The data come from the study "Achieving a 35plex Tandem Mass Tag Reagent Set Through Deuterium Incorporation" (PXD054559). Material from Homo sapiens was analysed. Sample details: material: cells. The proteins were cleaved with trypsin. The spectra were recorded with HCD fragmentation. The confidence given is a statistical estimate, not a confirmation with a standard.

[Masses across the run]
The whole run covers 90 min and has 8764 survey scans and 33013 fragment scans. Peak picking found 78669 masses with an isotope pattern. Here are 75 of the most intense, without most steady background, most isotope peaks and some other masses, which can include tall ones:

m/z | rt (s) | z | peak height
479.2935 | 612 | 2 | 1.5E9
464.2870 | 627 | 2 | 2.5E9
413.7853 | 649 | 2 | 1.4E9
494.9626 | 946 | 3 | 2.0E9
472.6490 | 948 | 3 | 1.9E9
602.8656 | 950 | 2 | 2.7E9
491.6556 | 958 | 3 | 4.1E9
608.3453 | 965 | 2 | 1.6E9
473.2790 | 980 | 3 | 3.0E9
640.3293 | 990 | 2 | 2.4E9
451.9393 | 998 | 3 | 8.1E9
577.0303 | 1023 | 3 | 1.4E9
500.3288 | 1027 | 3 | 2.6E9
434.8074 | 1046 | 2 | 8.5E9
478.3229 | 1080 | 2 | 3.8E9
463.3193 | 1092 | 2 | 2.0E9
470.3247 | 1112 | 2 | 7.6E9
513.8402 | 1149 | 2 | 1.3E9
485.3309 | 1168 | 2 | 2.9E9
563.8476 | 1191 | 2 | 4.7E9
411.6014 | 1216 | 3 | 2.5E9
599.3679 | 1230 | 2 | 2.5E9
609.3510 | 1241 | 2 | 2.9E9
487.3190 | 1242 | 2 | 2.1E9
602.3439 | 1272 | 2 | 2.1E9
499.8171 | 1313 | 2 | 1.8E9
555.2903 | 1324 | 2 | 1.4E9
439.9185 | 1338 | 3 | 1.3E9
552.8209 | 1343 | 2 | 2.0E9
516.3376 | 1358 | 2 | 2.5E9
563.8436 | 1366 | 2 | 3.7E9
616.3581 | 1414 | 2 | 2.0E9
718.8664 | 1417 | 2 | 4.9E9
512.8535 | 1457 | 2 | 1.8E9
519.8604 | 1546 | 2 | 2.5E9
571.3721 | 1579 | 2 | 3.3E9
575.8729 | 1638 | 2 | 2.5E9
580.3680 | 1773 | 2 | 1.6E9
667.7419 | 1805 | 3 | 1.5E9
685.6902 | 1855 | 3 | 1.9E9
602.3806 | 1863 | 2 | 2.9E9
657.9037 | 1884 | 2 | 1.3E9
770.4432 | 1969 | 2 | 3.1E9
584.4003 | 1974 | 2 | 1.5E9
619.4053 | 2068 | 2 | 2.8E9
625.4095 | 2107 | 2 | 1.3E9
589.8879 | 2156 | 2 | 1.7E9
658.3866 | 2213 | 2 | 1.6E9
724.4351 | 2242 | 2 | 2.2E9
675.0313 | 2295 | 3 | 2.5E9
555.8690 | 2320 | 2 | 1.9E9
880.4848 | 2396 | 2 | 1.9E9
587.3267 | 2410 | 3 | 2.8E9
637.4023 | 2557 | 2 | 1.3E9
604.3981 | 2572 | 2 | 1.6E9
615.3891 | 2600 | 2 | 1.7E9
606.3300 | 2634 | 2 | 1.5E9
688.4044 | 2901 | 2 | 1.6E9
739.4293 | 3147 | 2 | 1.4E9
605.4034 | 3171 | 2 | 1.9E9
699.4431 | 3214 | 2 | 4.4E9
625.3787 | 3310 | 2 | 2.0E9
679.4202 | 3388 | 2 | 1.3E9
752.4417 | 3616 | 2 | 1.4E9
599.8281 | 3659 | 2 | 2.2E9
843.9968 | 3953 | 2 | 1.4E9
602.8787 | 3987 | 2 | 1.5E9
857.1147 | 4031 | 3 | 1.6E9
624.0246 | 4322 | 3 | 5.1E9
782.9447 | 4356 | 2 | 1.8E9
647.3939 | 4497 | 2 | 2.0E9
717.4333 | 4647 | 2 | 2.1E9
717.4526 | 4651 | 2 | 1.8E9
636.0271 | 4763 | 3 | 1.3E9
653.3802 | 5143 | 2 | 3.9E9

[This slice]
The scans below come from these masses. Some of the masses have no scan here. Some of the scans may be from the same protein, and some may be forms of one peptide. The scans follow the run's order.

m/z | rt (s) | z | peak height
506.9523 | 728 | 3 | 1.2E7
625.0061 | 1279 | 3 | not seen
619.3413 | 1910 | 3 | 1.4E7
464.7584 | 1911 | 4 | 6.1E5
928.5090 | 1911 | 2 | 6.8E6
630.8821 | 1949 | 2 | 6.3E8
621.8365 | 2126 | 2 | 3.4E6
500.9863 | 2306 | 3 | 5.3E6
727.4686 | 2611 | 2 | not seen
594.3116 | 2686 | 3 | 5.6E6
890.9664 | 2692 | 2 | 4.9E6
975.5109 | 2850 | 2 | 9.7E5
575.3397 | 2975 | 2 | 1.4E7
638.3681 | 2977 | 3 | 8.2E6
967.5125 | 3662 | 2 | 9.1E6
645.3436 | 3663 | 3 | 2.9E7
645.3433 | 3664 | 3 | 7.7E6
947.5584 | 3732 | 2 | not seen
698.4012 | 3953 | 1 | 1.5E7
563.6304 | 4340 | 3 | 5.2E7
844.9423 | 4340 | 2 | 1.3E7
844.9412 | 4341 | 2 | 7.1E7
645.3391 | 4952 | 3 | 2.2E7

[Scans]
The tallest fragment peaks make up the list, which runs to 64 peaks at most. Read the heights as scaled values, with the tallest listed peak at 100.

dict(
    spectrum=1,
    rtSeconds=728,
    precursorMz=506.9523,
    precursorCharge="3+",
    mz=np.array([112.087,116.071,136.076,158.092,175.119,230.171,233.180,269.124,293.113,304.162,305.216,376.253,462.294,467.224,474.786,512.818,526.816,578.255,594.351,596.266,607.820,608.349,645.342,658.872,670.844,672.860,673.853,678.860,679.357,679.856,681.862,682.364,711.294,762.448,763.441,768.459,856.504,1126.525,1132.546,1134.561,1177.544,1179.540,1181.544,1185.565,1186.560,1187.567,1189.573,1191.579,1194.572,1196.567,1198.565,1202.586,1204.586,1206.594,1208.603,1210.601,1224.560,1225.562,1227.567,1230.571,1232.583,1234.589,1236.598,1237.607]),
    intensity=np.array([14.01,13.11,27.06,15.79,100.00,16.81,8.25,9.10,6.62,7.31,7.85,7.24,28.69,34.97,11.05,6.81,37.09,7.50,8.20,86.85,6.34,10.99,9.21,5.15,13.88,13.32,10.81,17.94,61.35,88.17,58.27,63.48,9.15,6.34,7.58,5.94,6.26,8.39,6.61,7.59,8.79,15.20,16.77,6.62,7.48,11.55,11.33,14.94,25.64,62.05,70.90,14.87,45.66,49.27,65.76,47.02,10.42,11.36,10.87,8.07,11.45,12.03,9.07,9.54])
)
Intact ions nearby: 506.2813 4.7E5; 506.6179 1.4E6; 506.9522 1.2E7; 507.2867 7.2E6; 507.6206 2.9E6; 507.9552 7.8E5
Putative IDs: {"(+304.21)-AK(+304.21)DEYER": 0.99}
Protein: mRNA-decapping enzyme 1A (DCP1A, Q9NPI6)
Peak assignments: 112.09 imm(R-NH3) | 136.08 imm(Y) | 158.09 y1-NH3 | 175.12 y1 | 304.16 y2 | 305.22 tag ion | 376.25 b1 | 462.29 b3^2 | 467.22 y3 | 526.82 b4^2 | 578.26 y4-H2O | 596.27 y4 | 608.35 b5^2 | 711.29 y5

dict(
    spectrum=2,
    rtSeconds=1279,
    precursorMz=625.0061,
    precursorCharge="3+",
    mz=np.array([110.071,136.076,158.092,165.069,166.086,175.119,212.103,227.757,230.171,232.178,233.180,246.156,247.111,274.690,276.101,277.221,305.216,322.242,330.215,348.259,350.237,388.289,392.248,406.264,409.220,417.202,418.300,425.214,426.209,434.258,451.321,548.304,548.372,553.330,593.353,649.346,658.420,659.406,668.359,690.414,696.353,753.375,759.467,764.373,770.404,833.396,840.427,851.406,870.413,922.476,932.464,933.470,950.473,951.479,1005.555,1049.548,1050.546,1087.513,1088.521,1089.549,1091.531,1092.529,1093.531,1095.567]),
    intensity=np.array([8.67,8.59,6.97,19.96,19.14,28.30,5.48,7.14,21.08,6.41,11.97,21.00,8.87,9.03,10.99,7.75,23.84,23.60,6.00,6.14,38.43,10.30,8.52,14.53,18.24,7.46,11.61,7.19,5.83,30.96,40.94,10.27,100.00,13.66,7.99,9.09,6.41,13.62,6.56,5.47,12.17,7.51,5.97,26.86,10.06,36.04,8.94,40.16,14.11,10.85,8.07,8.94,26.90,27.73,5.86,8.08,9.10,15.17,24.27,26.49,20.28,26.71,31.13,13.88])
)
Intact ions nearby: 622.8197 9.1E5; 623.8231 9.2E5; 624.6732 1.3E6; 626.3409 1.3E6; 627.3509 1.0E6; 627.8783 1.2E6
Putative IDs: {"(+304.21)-ENTDSVVM(+15.99)QPK(+304.21) as its M+1 isotope": 0.99}
Protein: CCAAT/enhancer-binding protein zeta (CEBPZ, Q03701)
Peak assignments: 274.69 y2^2 | 305.22 tag ion | 406.26 a1 | 434.26 b1 | 451.32 y1 | 548.30 b2 | 548.37 y2 | 649.35 b3 | 658.42 y3-H2O | 659.41 y3-NH3 | 759.47 y4-CH4SO | 764.37 b4 | 833.40 b5-H2O | 851.41 b5 | 922.48 a6 | 932.46 b6-H2O | 933.47 b6-H2O 13C | 950.47 b6 | 951.48 b6 13C | 1049.55 b7 | 1050.55 b7 13C

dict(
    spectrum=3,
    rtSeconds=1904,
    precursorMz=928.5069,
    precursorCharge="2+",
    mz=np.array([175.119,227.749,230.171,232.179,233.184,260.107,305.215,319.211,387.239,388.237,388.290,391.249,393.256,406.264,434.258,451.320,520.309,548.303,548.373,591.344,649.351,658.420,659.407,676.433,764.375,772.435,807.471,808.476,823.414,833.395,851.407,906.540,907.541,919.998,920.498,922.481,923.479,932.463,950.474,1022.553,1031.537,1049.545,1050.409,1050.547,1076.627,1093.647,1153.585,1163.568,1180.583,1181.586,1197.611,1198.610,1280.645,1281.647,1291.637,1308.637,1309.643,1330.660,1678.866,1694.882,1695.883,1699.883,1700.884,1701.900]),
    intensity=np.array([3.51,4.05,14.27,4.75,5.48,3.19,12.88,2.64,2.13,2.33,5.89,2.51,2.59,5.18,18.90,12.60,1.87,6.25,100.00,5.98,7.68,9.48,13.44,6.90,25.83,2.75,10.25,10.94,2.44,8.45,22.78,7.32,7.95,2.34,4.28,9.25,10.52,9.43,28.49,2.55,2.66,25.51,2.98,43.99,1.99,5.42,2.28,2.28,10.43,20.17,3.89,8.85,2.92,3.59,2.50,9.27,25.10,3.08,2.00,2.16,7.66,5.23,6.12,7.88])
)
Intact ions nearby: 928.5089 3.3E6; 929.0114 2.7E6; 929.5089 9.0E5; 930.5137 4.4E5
Putative IDs: {"(+304.21)-ENTDSVVMQPK(+304.21)": 0.99}
Protein: CCAAT/enhancer-binding protein zeta (CEBPZ, Q03701)
Peak assignments: 260.11 int. MQ | 305.22 tag ion | 406.26 a1 | 434.26 b1 | 451.32 y1 | 520.31 a2 | 548.30 b2 | 548.37 y2 | 649.35 b3 | 658.42 y3-H2O | 659.41 y3-NH3 | 676.43 y3 | 764.38 b4 | 807.47 y4 | 823.41 a5 | 833.40 b5-H2O | 851.41 b5 | 906.54 y5 | 907.54 y5 13C | 920.00 precursor-NH3^2 | 920.50 precursor-NH3^2 13C | 922.48 a6 | 923.48 a6 13C | 932.46 b6-H2O | 950.47 b6 | 1031.54 b7-H2O | 1049.55 b7 | 1163.57 b8-NH3 | 1180.58 b8 | 1280.65 a9 | 1281.65 a9 13C | 1308.64 b9

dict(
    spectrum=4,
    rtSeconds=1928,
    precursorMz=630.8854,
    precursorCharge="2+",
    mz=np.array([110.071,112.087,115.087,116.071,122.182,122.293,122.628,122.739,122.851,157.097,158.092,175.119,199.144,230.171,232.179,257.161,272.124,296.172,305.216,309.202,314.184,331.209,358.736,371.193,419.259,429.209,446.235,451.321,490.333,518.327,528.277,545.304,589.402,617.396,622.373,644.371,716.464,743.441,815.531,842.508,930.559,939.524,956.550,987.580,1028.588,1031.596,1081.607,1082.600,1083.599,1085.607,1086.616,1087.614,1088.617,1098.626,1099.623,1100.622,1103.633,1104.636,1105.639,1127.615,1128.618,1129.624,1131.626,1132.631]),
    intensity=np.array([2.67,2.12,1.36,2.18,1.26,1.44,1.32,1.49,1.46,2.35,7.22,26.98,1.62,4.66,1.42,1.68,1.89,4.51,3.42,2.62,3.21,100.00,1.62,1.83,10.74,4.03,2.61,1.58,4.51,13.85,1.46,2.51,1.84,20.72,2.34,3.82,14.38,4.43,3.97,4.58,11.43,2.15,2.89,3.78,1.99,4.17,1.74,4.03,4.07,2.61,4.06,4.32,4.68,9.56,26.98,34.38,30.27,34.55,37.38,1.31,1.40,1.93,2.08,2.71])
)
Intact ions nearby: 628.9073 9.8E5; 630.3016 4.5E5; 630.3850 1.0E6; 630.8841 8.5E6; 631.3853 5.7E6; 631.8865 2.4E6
Putative IDs: {"(+304.21)-NVVVVDGVR": 0.99}
Protein: Trifunctional enzyme subunit beta, mitochondrial (HADHB, P55084)
Peak assignments: 112.09 imm(R-NH3) | 157.10 int. GV | 158.09 y1-NH3 | 175.12 y1 | 199.14 int. VV | 257.16 y2-NH3 | 272.12 int. VDG | 305.22 tag ion | 314.18 y3-NH3 | 331.21 y3 | 371.19 int. VVDG | 419.26 b1 | 429.21 y4-NH3 | 446.24 y4 | 490.33 a2 | 518.33 b2 | 528.28 y5-NH3 | 545.30 y5 | 589.40 a3 | 617.40 b3 | 622.37 precursor-NH3^2 | 644.37 y6 | 716.46 b4 | 743.44 y7 | 815.53 b5 | 842.51 y8 | 930.56 b6 | 987.58 b7

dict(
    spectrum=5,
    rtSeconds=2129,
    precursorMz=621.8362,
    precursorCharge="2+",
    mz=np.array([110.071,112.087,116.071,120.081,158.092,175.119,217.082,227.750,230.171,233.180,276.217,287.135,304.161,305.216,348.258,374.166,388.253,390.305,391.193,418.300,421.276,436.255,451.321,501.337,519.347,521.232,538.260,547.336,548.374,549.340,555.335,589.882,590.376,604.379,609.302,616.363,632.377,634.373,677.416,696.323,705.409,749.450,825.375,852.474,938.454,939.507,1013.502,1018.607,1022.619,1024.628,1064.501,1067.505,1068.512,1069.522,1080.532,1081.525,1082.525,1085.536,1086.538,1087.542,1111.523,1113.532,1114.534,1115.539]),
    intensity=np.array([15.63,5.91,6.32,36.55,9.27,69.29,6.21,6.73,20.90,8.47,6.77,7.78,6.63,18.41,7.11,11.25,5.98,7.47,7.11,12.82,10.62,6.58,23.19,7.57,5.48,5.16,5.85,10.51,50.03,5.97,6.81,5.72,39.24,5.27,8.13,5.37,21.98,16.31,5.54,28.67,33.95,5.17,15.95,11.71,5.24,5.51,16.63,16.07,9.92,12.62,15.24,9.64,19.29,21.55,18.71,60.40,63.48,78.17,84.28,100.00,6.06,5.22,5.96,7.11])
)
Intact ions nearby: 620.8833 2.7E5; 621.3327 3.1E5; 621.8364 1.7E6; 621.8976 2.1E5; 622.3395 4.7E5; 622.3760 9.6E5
Putative IDs: {"(+304.21)-LESAFSER": 0.99}
Protein: Structure-specific endonuclease subunit SLX4 (SLX4, Q8IY92)
Peak assignments: 112.09 imm(R-NH3) | 120.08 imm(F) | 158.09 y1-NH3 | 175.12 y1 | 287.14 y2-NH3 | 304.16 y2 | 305.22 tag ion | 374.17 y3-NH3 | 390.31 a1 | 391.19 y3 | 418.30 b1 | 519.35 a2 | 521.23 y4-NH3 | 538.26 y4 | 547.34 b2 | 609.30 y5 | 616.36 b3-H2O | 634.37 b3 | 677.42 a4 | 696.32 y6 | 705.41 b4 | 825.38 y7 | 852.47 b5 | 939.51 b6

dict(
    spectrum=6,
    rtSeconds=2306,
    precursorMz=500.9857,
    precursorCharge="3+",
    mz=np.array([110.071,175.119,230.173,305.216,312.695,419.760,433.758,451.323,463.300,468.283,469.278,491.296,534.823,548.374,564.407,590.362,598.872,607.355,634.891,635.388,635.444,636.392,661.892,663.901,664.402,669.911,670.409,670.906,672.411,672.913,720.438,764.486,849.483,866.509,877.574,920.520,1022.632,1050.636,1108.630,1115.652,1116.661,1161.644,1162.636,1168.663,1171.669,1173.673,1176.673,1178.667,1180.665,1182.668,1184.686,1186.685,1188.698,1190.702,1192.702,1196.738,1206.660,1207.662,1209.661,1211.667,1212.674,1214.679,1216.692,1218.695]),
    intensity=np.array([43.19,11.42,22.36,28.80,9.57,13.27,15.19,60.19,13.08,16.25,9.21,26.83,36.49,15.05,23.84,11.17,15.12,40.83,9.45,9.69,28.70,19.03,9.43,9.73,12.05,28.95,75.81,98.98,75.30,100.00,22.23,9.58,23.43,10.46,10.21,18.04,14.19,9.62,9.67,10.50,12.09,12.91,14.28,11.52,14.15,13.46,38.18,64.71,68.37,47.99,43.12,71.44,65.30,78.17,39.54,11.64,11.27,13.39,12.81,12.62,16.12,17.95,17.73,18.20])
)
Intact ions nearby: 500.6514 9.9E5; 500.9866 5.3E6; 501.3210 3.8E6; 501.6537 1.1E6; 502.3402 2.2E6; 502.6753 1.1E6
Putative IDs: {"(+304.21)-YRLEALK(+304.21)": 0.99}
Protein: Exportin-5 (XPO5, Q9HAV4)
Peak assignments: 305.22 tag ion | 312.70 b2^2 | 433.76 b4^2 | 451.32 y1 | 468.28 b1 | 469.28 b5^2 | 564.41 y2 | 607.36 b2-NH3 | 635.44 y3 | 720.44 b3-NH3 | 764.49 y4 | 849.48 b4-NH3 | 866.51 b4 | 877.57 y5 | 920.52 b5-NH3 | 1022.63 a6 | 1050.64 b6

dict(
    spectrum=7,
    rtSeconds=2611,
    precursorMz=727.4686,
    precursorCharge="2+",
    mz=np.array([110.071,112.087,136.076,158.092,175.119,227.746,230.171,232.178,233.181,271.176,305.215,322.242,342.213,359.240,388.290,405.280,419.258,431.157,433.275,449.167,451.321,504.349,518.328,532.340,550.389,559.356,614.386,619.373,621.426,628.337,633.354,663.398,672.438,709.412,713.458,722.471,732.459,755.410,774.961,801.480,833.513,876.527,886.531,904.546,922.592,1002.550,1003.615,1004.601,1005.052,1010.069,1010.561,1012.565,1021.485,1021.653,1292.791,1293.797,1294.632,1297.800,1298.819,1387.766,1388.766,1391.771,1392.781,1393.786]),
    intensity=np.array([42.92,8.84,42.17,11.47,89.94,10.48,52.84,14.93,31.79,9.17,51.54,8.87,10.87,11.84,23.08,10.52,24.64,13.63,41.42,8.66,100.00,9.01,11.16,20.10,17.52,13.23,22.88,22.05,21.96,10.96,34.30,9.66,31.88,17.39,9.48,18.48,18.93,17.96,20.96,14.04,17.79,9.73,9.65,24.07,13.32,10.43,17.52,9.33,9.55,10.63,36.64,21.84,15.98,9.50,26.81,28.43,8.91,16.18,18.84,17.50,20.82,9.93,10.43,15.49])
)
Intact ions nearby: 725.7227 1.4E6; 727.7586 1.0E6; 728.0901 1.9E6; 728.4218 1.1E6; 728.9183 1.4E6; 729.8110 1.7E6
Putative IDs: {"(+304.21)-QVSLTAVK(+304.21)": 0.99}
Protein: Cyclin-F (CCNF, P41002)
Peak assignments: 305.22 tag ion | 405.28 a1 | 433.28 b1 | 451.32 y1 | 504.35 a2 | 532.34 b2 | 550.39 y2 | 619.37 b3 | 621.43 y3 | 722.47 y4 | 732.46 b4 | 833.51 b5 | 886.53 b6-H2O | 904.55 b6 | 922.59 y6 | 1003.62 b7 | 1021.65 y7

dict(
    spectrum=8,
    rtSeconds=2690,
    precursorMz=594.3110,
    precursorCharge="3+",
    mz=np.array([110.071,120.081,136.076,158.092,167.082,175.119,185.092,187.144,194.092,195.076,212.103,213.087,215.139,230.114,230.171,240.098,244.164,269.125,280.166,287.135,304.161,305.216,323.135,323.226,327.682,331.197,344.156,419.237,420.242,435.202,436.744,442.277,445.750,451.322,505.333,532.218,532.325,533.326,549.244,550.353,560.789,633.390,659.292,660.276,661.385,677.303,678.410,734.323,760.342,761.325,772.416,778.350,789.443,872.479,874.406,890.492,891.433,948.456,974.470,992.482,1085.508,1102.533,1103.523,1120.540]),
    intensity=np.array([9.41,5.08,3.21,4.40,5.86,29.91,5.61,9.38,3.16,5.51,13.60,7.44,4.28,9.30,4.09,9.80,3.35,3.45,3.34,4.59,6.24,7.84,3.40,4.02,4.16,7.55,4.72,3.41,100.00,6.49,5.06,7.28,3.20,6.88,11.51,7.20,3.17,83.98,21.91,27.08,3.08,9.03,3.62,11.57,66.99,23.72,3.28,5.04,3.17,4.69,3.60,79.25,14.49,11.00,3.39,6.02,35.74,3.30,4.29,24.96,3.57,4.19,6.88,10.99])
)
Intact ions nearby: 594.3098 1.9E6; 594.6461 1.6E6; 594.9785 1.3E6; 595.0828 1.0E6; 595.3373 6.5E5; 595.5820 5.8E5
Putative IDs: {"(+304.21)-DIQQTLTQNMER": 0.99}
Protein: Exportin-5 (XPO5, Q9HAV4)
Peak assignments: 158.09 y1-NH3 | 175.12 y1 | 187.14 int. TL-CO | 212.10 int. QT-H2O | 215.14 int. TL | 230.11 int. QT | 287.14 y2-NH3 | 304.16 y2 | 305.22 tag ion | 344.16 int. TQN | 420.24 b1 | 435.20 y3 | 505.33 a2 | 532.22 y4-NH3 | 533.33 b2 | 549.24 y4 | 633.39 a3 | 659.29 y5-H2O | 660.28 y5-NH3 | 661.39 b3 | 677.30 y5 | 760.34 y6-H2O | 761.33 y6-NH3 | 772.42 b4-NH3 | 778.35 y6 | 789.44 b4 | 872.48 b5-H2O | 874.41 y7-NH3 | 890.49 b5 | 891.43 y7 | 974.47 y8-H2O | 992.48 y8 | 1102.53 y9-H2O | 1103.52 y9-NH3 | 1120.54 y9

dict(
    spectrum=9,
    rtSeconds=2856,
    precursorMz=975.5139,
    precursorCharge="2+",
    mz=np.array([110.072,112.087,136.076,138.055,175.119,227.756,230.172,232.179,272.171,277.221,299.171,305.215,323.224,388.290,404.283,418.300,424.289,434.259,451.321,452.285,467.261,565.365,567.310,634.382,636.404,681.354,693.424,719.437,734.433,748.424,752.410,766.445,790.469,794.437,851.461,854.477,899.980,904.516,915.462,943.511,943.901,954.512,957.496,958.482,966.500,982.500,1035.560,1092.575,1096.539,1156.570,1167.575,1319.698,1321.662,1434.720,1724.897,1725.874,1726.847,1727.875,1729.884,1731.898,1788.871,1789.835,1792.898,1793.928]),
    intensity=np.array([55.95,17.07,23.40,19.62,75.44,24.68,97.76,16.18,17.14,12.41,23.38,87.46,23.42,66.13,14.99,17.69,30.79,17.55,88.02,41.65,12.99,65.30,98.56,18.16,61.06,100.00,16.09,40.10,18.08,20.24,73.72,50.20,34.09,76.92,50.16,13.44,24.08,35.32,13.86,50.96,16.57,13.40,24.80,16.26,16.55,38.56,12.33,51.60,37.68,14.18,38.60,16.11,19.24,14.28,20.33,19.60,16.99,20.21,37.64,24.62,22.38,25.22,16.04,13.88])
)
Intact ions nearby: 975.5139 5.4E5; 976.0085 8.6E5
Putative IDs: {"(+304.21)-FDNIGMNAM(+15.99)ANK(+304.21)": 0.99}
Protein: CCAAT/enhancer-binding protein zeta (CEBPZ, Q03701)
Peak assignments: 305.22 tag ion | 424.29 a1 | 451.32 y1 | 452.29 b1 | 565.37 y2 | 567.31 b2 | 636.40 y3 | 681.35 b3 | 719.44 y4-CH4SO | 766.45 a4 | 794.44 b4 | 851.46 b5 | 854.48 y5 | 904.52 y6-CH4SO | 943.51 precursor-CH4SO^2 | 954.51 a6 | 966.50 precursor-H2O^2 | 982.50 b6 | 1035.56 y7-CH4SO | 1092.58 y8-CH4SO | 1096.54 b7 | 1156.57 y8 | 1167.58 b8 | 1321.66 b10-CH4SO

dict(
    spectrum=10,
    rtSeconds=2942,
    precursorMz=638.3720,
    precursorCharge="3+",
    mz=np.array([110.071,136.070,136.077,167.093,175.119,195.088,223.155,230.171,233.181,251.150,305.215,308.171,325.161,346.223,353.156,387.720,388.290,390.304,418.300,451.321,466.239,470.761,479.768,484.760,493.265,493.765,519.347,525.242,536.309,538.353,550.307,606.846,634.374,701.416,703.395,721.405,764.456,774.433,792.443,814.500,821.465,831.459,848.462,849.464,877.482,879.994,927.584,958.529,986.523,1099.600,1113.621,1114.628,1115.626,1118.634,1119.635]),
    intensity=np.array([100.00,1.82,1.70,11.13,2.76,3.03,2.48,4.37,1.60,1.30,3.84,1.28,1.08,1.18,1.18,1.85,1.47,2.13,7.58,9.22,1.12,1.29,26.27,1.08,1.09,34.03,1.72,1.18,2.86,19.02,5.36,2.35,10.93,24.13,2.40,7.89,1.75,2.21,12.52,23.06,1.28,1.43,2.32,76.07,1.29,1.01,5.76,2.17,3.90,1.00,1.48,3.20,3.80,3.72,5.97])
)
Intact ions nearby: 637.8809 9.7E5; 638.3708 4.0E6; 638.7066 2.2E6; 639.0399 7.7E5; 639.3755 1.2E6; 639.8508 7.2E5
Putative IDs: {"(+304.21)-ITDSAGHILYSK(+304.21)": 0.99}
Protein: Transmembrane emp24 domain-containing protein 10 (TMED10, P49755)
Peak assignments: 110.07 imm(H) | 136.08 imm(Y) | 167.09 int. GH-CO | 195.09 int. GH | 223.16 int. HI-CO | 251.15 int. HI | 305.22 tag ion | 308.17 int. GHI | 353.16 int. SAGH | 390.30 a1 | 418.30 b1 | 451.32 y1 | 484.76 b7-H2O^2 | 493.77 b7^2 | 519.35 b2 | 538.35 y2 | 550.31 b8^2 | 606.85 b9^2 | 634.37 b3 | 701.42 y3 | 703.40 b4-H2O | 721.41 b4 | 774.43 b5-H2O | 792.44 b5 | 814.50 y4 | 821.47 a6 | 831.46 b6-H2O | 849.46 b6 | 927.58 y5 | 958.53 a7 | 986.52 b7 | 1099.60 b8

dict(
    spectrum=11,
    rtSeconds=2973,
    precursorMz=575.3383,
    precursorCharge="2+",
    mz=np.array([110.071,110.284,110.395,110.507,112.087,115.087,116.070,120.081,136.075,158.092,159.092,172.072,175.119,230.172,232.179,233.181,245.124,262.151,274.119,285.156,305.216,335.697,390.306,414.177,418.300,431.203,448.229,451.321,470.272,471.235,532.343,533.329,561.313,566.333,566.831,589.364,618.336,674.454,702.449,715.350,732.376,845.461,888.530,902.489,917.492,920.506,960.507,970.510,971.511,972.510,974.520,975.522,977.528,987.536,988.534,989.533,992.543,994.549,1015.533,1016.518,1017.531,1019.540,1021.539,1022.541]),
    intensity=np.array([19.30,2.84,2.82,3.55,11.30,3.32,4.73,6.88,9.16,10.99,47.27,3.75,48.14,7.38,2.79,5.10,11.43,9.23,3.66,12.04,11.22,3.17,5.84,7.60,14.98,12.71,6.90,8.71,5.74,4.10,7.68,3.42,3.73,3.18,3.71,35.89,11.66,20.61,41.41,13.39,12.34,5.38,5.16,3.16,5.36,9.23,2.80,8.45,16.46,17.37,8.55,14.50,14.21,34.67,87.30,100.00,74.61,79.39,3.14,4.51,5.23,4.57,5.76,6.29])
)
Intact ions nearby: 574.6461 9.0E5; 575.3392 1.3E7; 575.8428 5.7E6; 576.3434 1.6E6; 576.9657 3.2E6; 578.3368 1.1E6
Putative IDs: {"(+304.21)-LNGLWSR": 0.99}
Protein: Torsin-1A-interacting protein 1 (TOR1AIP1, Q5JTV8)
Peak assignments: 112.09 imm(R-NH3) | 158.09 y1-NH3 | 159.09 imm(W) | 175.12 y1 | 245.12 y2-NH3 | 262.15 y2 | 285.16 int. NGL | 305.22 tag ion | 390.31 a1 | 418.30 b1 | 431.20 y3-NH3 | 448.23 y3 | 471.24 int. NGLW | 532.34 b2 | 561.31 y4 | 566.33 precursor-H2O^2 | 566.83 precursor-NH3^2 | 589.36 b3 | 618.34 y5 | 674.45 a4 | 702.45 b4 | 715.35 y6-NH3 | 732.38 y6 | 888.53 b5

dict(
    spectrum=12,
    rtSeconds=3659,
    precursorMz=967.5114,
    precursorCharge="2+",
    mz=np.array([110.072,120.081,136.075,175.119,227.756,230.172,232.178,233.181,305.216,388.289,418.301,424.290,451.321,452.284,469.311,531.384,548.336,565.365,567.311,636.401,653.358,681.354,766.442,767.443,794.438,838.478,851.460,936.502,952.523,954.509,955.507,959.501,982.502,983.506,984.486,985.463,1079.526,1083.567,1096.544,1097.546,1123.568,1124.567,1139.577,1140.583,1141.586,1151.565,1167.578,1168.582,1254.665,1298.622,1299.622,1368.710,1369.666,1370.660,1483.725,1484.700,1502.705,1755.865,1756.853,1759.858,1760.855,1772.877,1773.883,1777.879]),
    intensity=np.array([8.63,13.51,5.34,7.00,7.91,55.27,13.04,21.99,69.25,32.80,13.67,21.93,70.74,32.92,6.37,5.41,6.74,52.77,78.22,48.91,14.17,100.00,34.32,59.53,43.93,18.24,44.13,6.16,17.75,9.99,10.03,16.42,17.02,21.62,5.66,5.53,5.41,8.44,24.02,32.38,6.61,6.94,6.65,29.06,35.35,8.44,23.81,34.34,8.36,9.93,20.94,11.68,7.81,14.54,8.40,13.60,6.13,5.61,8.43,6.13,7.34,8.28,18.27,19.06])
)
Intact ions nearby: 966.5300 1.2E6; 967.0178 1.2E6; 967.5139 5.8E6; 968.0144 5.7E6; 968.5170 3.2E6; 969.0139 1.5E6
Relative to scan 9, this peptide measures about 16.01 Da lighter. Shared peaks include that scan's b4, b5, b6, b7, b8, y1, y2 and y3. Shifted by that mass: that scan's y5 to 838.48, y8 to 1140.58.
Putative IDs: {"(+304.21)-FDNIGMNAMANK(+304.21)": 0.99}
Protein: CCAAT/enhancer-binding protein zeta (CEBPZ, Q03701)
Peak assignments: 120.08 imm(F) | 305.22 tag ion | 424.29 a1 | 451.32 y1 | 452.28 b1 | 548.34 y2-NH3 | 565.37 y2 | 567.31 b2 | 636.40 y3 | 653.36 a3 | 681.35 b3 | 766.44 a4 | 767.44 y4 | 794.44 b4 | 838.48 y5 | 851.46 b5 | 952.52 y6 | 954.51 a6 | 955.51 a6 13C | 982.50 b6 | 1079.53 b7-NH3 | 1083.57 y7 | 1096.54 b7 | 1097.55 b7 13C | 1123.57 y8-NH3 | 1124.57 y8-NH3 13C | 1140.58 y8 | 1141.59 y8 13C | 1167.58 b8 | 1168.58 b8 13C | 1298.62 b9 | 1369.67 b10

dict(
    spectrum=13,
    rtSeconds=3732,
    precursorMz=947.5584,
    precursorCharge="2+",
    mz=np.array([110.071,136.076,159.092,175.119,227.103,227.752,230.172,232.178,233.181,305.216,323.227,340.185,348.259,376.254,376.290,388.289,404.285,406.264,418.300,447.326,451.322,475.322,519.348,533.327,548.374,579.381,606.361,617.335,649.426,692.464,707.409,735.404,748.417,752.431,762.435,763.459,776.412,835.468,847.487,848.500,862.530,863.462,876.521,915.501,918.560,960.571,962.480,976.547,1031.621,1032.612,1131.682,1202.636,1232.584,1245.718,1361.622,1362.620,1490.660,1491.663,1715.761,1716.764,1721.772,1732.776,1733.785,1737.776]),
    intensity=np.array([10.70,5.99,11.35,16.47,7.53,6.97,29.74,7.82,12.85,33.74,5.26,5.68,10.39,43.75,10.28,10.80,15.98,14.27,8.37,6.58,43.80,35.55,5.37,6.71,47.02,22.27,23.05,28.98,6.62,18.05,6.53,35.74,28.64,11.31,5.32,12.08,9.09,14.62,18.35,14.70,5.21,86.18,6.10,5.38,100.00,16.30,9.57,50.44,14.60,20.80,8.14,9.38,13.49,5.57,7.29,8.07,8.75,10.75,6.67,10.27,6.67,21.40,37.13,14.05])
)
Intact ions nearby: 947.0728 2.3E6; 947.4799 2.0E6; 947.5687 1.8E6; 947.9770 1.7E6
Putative IDs: {"(+304.21)-AVMEQIPEIQK(+304.21)": 0.99}
Protein: Exportin-5 (XPO5, Q9HAV4)
Peak assignments: 227.10 int. PE | 305.22 tag ion | 340.19 int. IPE | 348.26 a1 | 376.25 b1 | 447.33 a2 | 451.32 y1 | 475.32 b2 | 579.38 y2 | 606.36 b3 | 692.46 y3 | 707.41 a4 | 735.40 b4 | 835.47 a5 | 863.46 b5 | 918.56 y5 | 976.55 b6 | 1202.64 b8

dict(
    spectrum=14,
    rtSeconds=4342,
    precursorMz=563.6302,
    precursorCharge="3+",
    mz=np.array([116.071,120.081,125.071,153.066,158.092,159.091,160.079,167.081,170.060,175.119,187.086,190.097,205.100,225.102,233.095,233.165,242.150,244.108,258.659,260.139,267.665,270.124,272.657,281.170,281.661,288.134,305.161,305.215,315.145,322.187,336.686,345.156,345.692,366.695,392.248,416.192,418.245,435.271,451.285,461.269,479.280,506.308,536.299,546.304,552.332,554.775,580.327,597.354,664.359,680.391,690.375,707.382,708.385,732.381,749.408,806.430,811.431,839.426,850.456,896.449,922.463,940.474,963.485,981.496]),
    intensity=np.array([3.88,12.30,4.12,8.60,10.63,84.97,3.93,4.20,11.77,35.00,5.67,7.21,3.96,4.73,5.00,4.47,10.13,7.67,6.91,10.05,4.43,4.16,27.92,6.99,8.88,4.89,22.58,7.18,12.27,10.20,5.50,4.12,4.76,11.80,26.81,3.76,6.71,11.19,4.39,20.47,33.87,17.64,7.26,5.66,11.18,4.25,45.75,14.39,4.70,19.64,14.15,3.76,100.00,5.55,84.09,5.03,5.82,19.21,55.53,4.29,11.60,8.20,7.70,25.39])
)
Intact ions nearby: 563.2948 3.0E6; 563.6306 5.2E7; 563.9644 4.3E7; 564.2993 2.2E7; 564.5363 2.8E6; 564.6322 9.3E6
Putative IDs: {"(+304.21)-SSTQMTWGALFR": 0.99}
Protein: Exportin-5 (XPO5, Q9HAV4)
Peak assignments: 120.08 imm(F) | 158.09 y1-NH3 | 159.09 imm(W) | 175.12 y1 | 205.10 int. MT-CO | 233.10 int. MT | 242.15 int. GAL | 244.11 int. WG | 260.14 int. TW-CO | 270.12 int. TW-H2O | 288.13 int. TW | 305.16 y2-NH3 | 305.22 tag ion | 315.15 int. WGA | 322.19 y2 | 345.16 int. TWG | 366.70 y6-NH3^2 | 392.25 b1 | 416.19 int. TWGA | 418.25 y3-NH3 | 435.27 y3 | 451.29 a2 | 461.27 b2-H2O | 479.28 b2 | 506.31 y4 | 546.30 y5-NH3 | 552.33 a3 | 580.33 b3 | 680.39 a4 | 690.38 b4-H2O | 708.39 b4 | 732.38 y6-NH3 | 749.41 y6 | 811.43 a5 | 839.43 b5 | 850.46 y7 | 922.46 b6-H2O | 940.47 b6 | 963.49 y8-H2O | 981.50 y8

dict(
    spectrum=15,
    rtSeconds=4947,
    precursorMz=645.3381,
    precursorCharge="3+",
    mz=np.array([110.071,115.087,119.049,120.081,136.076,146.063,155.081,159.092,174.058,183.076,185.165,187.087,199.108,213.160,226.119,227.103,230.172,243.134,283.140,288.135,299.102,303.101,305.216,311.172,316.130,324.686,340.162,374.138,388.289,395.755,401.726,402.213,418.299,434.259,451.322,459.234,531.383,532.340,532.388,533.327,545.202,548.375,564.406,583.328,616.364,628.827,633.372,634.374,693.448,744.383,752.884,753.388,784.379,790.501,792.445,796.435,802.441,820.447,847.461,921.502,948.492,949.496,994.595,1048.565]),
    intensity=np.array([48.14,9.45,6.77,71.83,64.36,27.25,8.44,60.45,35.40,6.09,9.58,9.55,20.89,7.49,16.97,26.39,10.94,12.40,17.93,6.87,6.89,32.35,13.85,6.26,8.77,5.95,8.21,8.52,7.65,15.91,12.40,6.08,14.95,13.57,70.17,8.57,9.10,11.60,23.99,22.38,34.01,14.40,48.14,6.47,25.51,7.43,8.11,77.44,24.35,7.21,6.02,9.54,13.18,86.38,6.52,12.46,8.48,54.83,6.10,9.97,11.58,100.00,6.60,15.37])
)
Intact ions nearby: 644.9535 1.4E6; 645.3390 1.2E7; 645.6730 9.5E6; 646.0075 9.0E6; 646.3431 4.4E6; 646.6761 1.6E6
Putative IDs: {"(+42.01)-MEANGLGPQGFPELK(+304.21)": 0.99}
Protein: Uroporphyrinogen decarboxylase (UROD, P06132)
Peak assignments: 120.08 imm(F) | 146.06 a1 | 174.06 b1 | 283.14 int. GPQ | 303.10 b2 | 305.22 tag ion | 340.16 int. GPQG | 374.14 b3 | 395.76 y4^2 | 451.32 y1 | 545.20 b5 | 564.41 y2 | 693.45 y3 | 790.50 y4 | 994.60 y6

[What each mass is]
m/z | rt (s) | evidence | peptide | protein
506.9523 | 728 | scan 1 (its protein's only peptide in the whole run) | (+304.21)-AK(+304.21)DEYER | DCP1A (rests on one peptide)
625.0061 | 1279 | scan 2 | (+304.21)-ENTDSVVM(+15.99)QPK(+304.21) as its M+1 isotope | CEBPZ
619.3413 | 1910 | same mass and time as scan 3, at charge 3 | (+304.21)-ENTDSVVMQPK(+304.21) | CEBPZ
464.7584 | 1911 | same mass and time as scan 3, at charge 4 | (+304.21)-ENTDSVVMQPK(+304.21) | CEBPZ
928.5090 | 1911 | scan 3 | (+304.21)-ENTDSVVMQPK(+304.21) | CEBPZ
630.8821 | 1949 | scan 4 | (+304.21)-NVVVVDGVR | HADHB
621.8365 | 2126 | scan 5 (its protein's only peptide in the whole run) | (+304.21)-LESAFSER | SLX4 (rests on one peptide)
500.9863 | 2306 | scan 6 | (+304.21)-YRLEALK(+304.21) | XPO5
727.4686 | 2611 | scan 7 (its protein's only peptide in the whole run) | (+304.21)-QVSLTAVK(+304.21) | CCNF (rests on one peptide)
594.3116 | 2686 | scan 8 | (+304.21)-DIQQTLTQNMER | XPO5
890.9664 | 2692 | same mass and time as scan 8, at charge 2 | (+304.21)-DIQQTLTQNMER | XPO5
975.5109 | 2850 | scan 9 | (+304.21)-FDNIGMNAM(+15.99)ANK(+304.21) | CEBPZ
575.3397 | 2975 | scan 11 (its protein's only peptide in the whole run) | (+304.21)-LNGLWSR | TOR1AIP1 (rests on one peptide)
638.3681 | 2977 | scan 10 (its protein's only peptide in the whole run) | (+304.21)-ITDSAGHILYSK(+304.21) | TMED10 (rests on one peptide)
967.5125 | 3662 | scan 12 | (+304.21)-FDNIGMNAMANK(+304.21) | CEBPZ
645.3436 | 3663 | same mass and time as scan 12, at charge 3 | (+304.21)-FDNIGMNAMANK(+304.21) | CEBPZ
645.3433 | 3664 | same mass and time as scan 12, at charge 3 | (+304.21)-FDNIGMNAMANK(+304.21) | CEBPZ
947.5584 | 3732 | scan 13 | (+304.21)-AVMEQIPEIQK(+304.21) | XPO5
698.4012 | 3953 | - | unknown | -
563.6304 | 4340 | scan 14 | (+304.21)-SSTQMTWGALFR | XPO5
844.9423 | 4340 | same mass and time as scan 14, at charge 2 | (+304.21)-SSTQMTWGALFR | XPO5
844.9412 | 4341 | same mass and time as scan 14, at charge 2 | (+304.21)-SSTQMTWGALFR | XPO5
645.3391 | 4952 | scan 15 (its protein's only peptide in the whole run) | (+42.01)-MEANGLGPQGFPELK(+304.21) | UROD (rests on one peptide)

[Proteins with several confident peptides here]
- Scans 2, 3, 9 and 12: 2 peptides of CCAAT/enhancer-binding protein zeta (CEBPZ, Q03701). These scans cover residues 771-781 and 994-1005 of its 1054 residues.
- Scans 6, 8, 13 and 14: 4 peptides of Exportin-5 (XPO5, Q9HAV4). These scans cover residues 29-35, 177-188, 369-380 and 1113-1123 of its 1204 residues.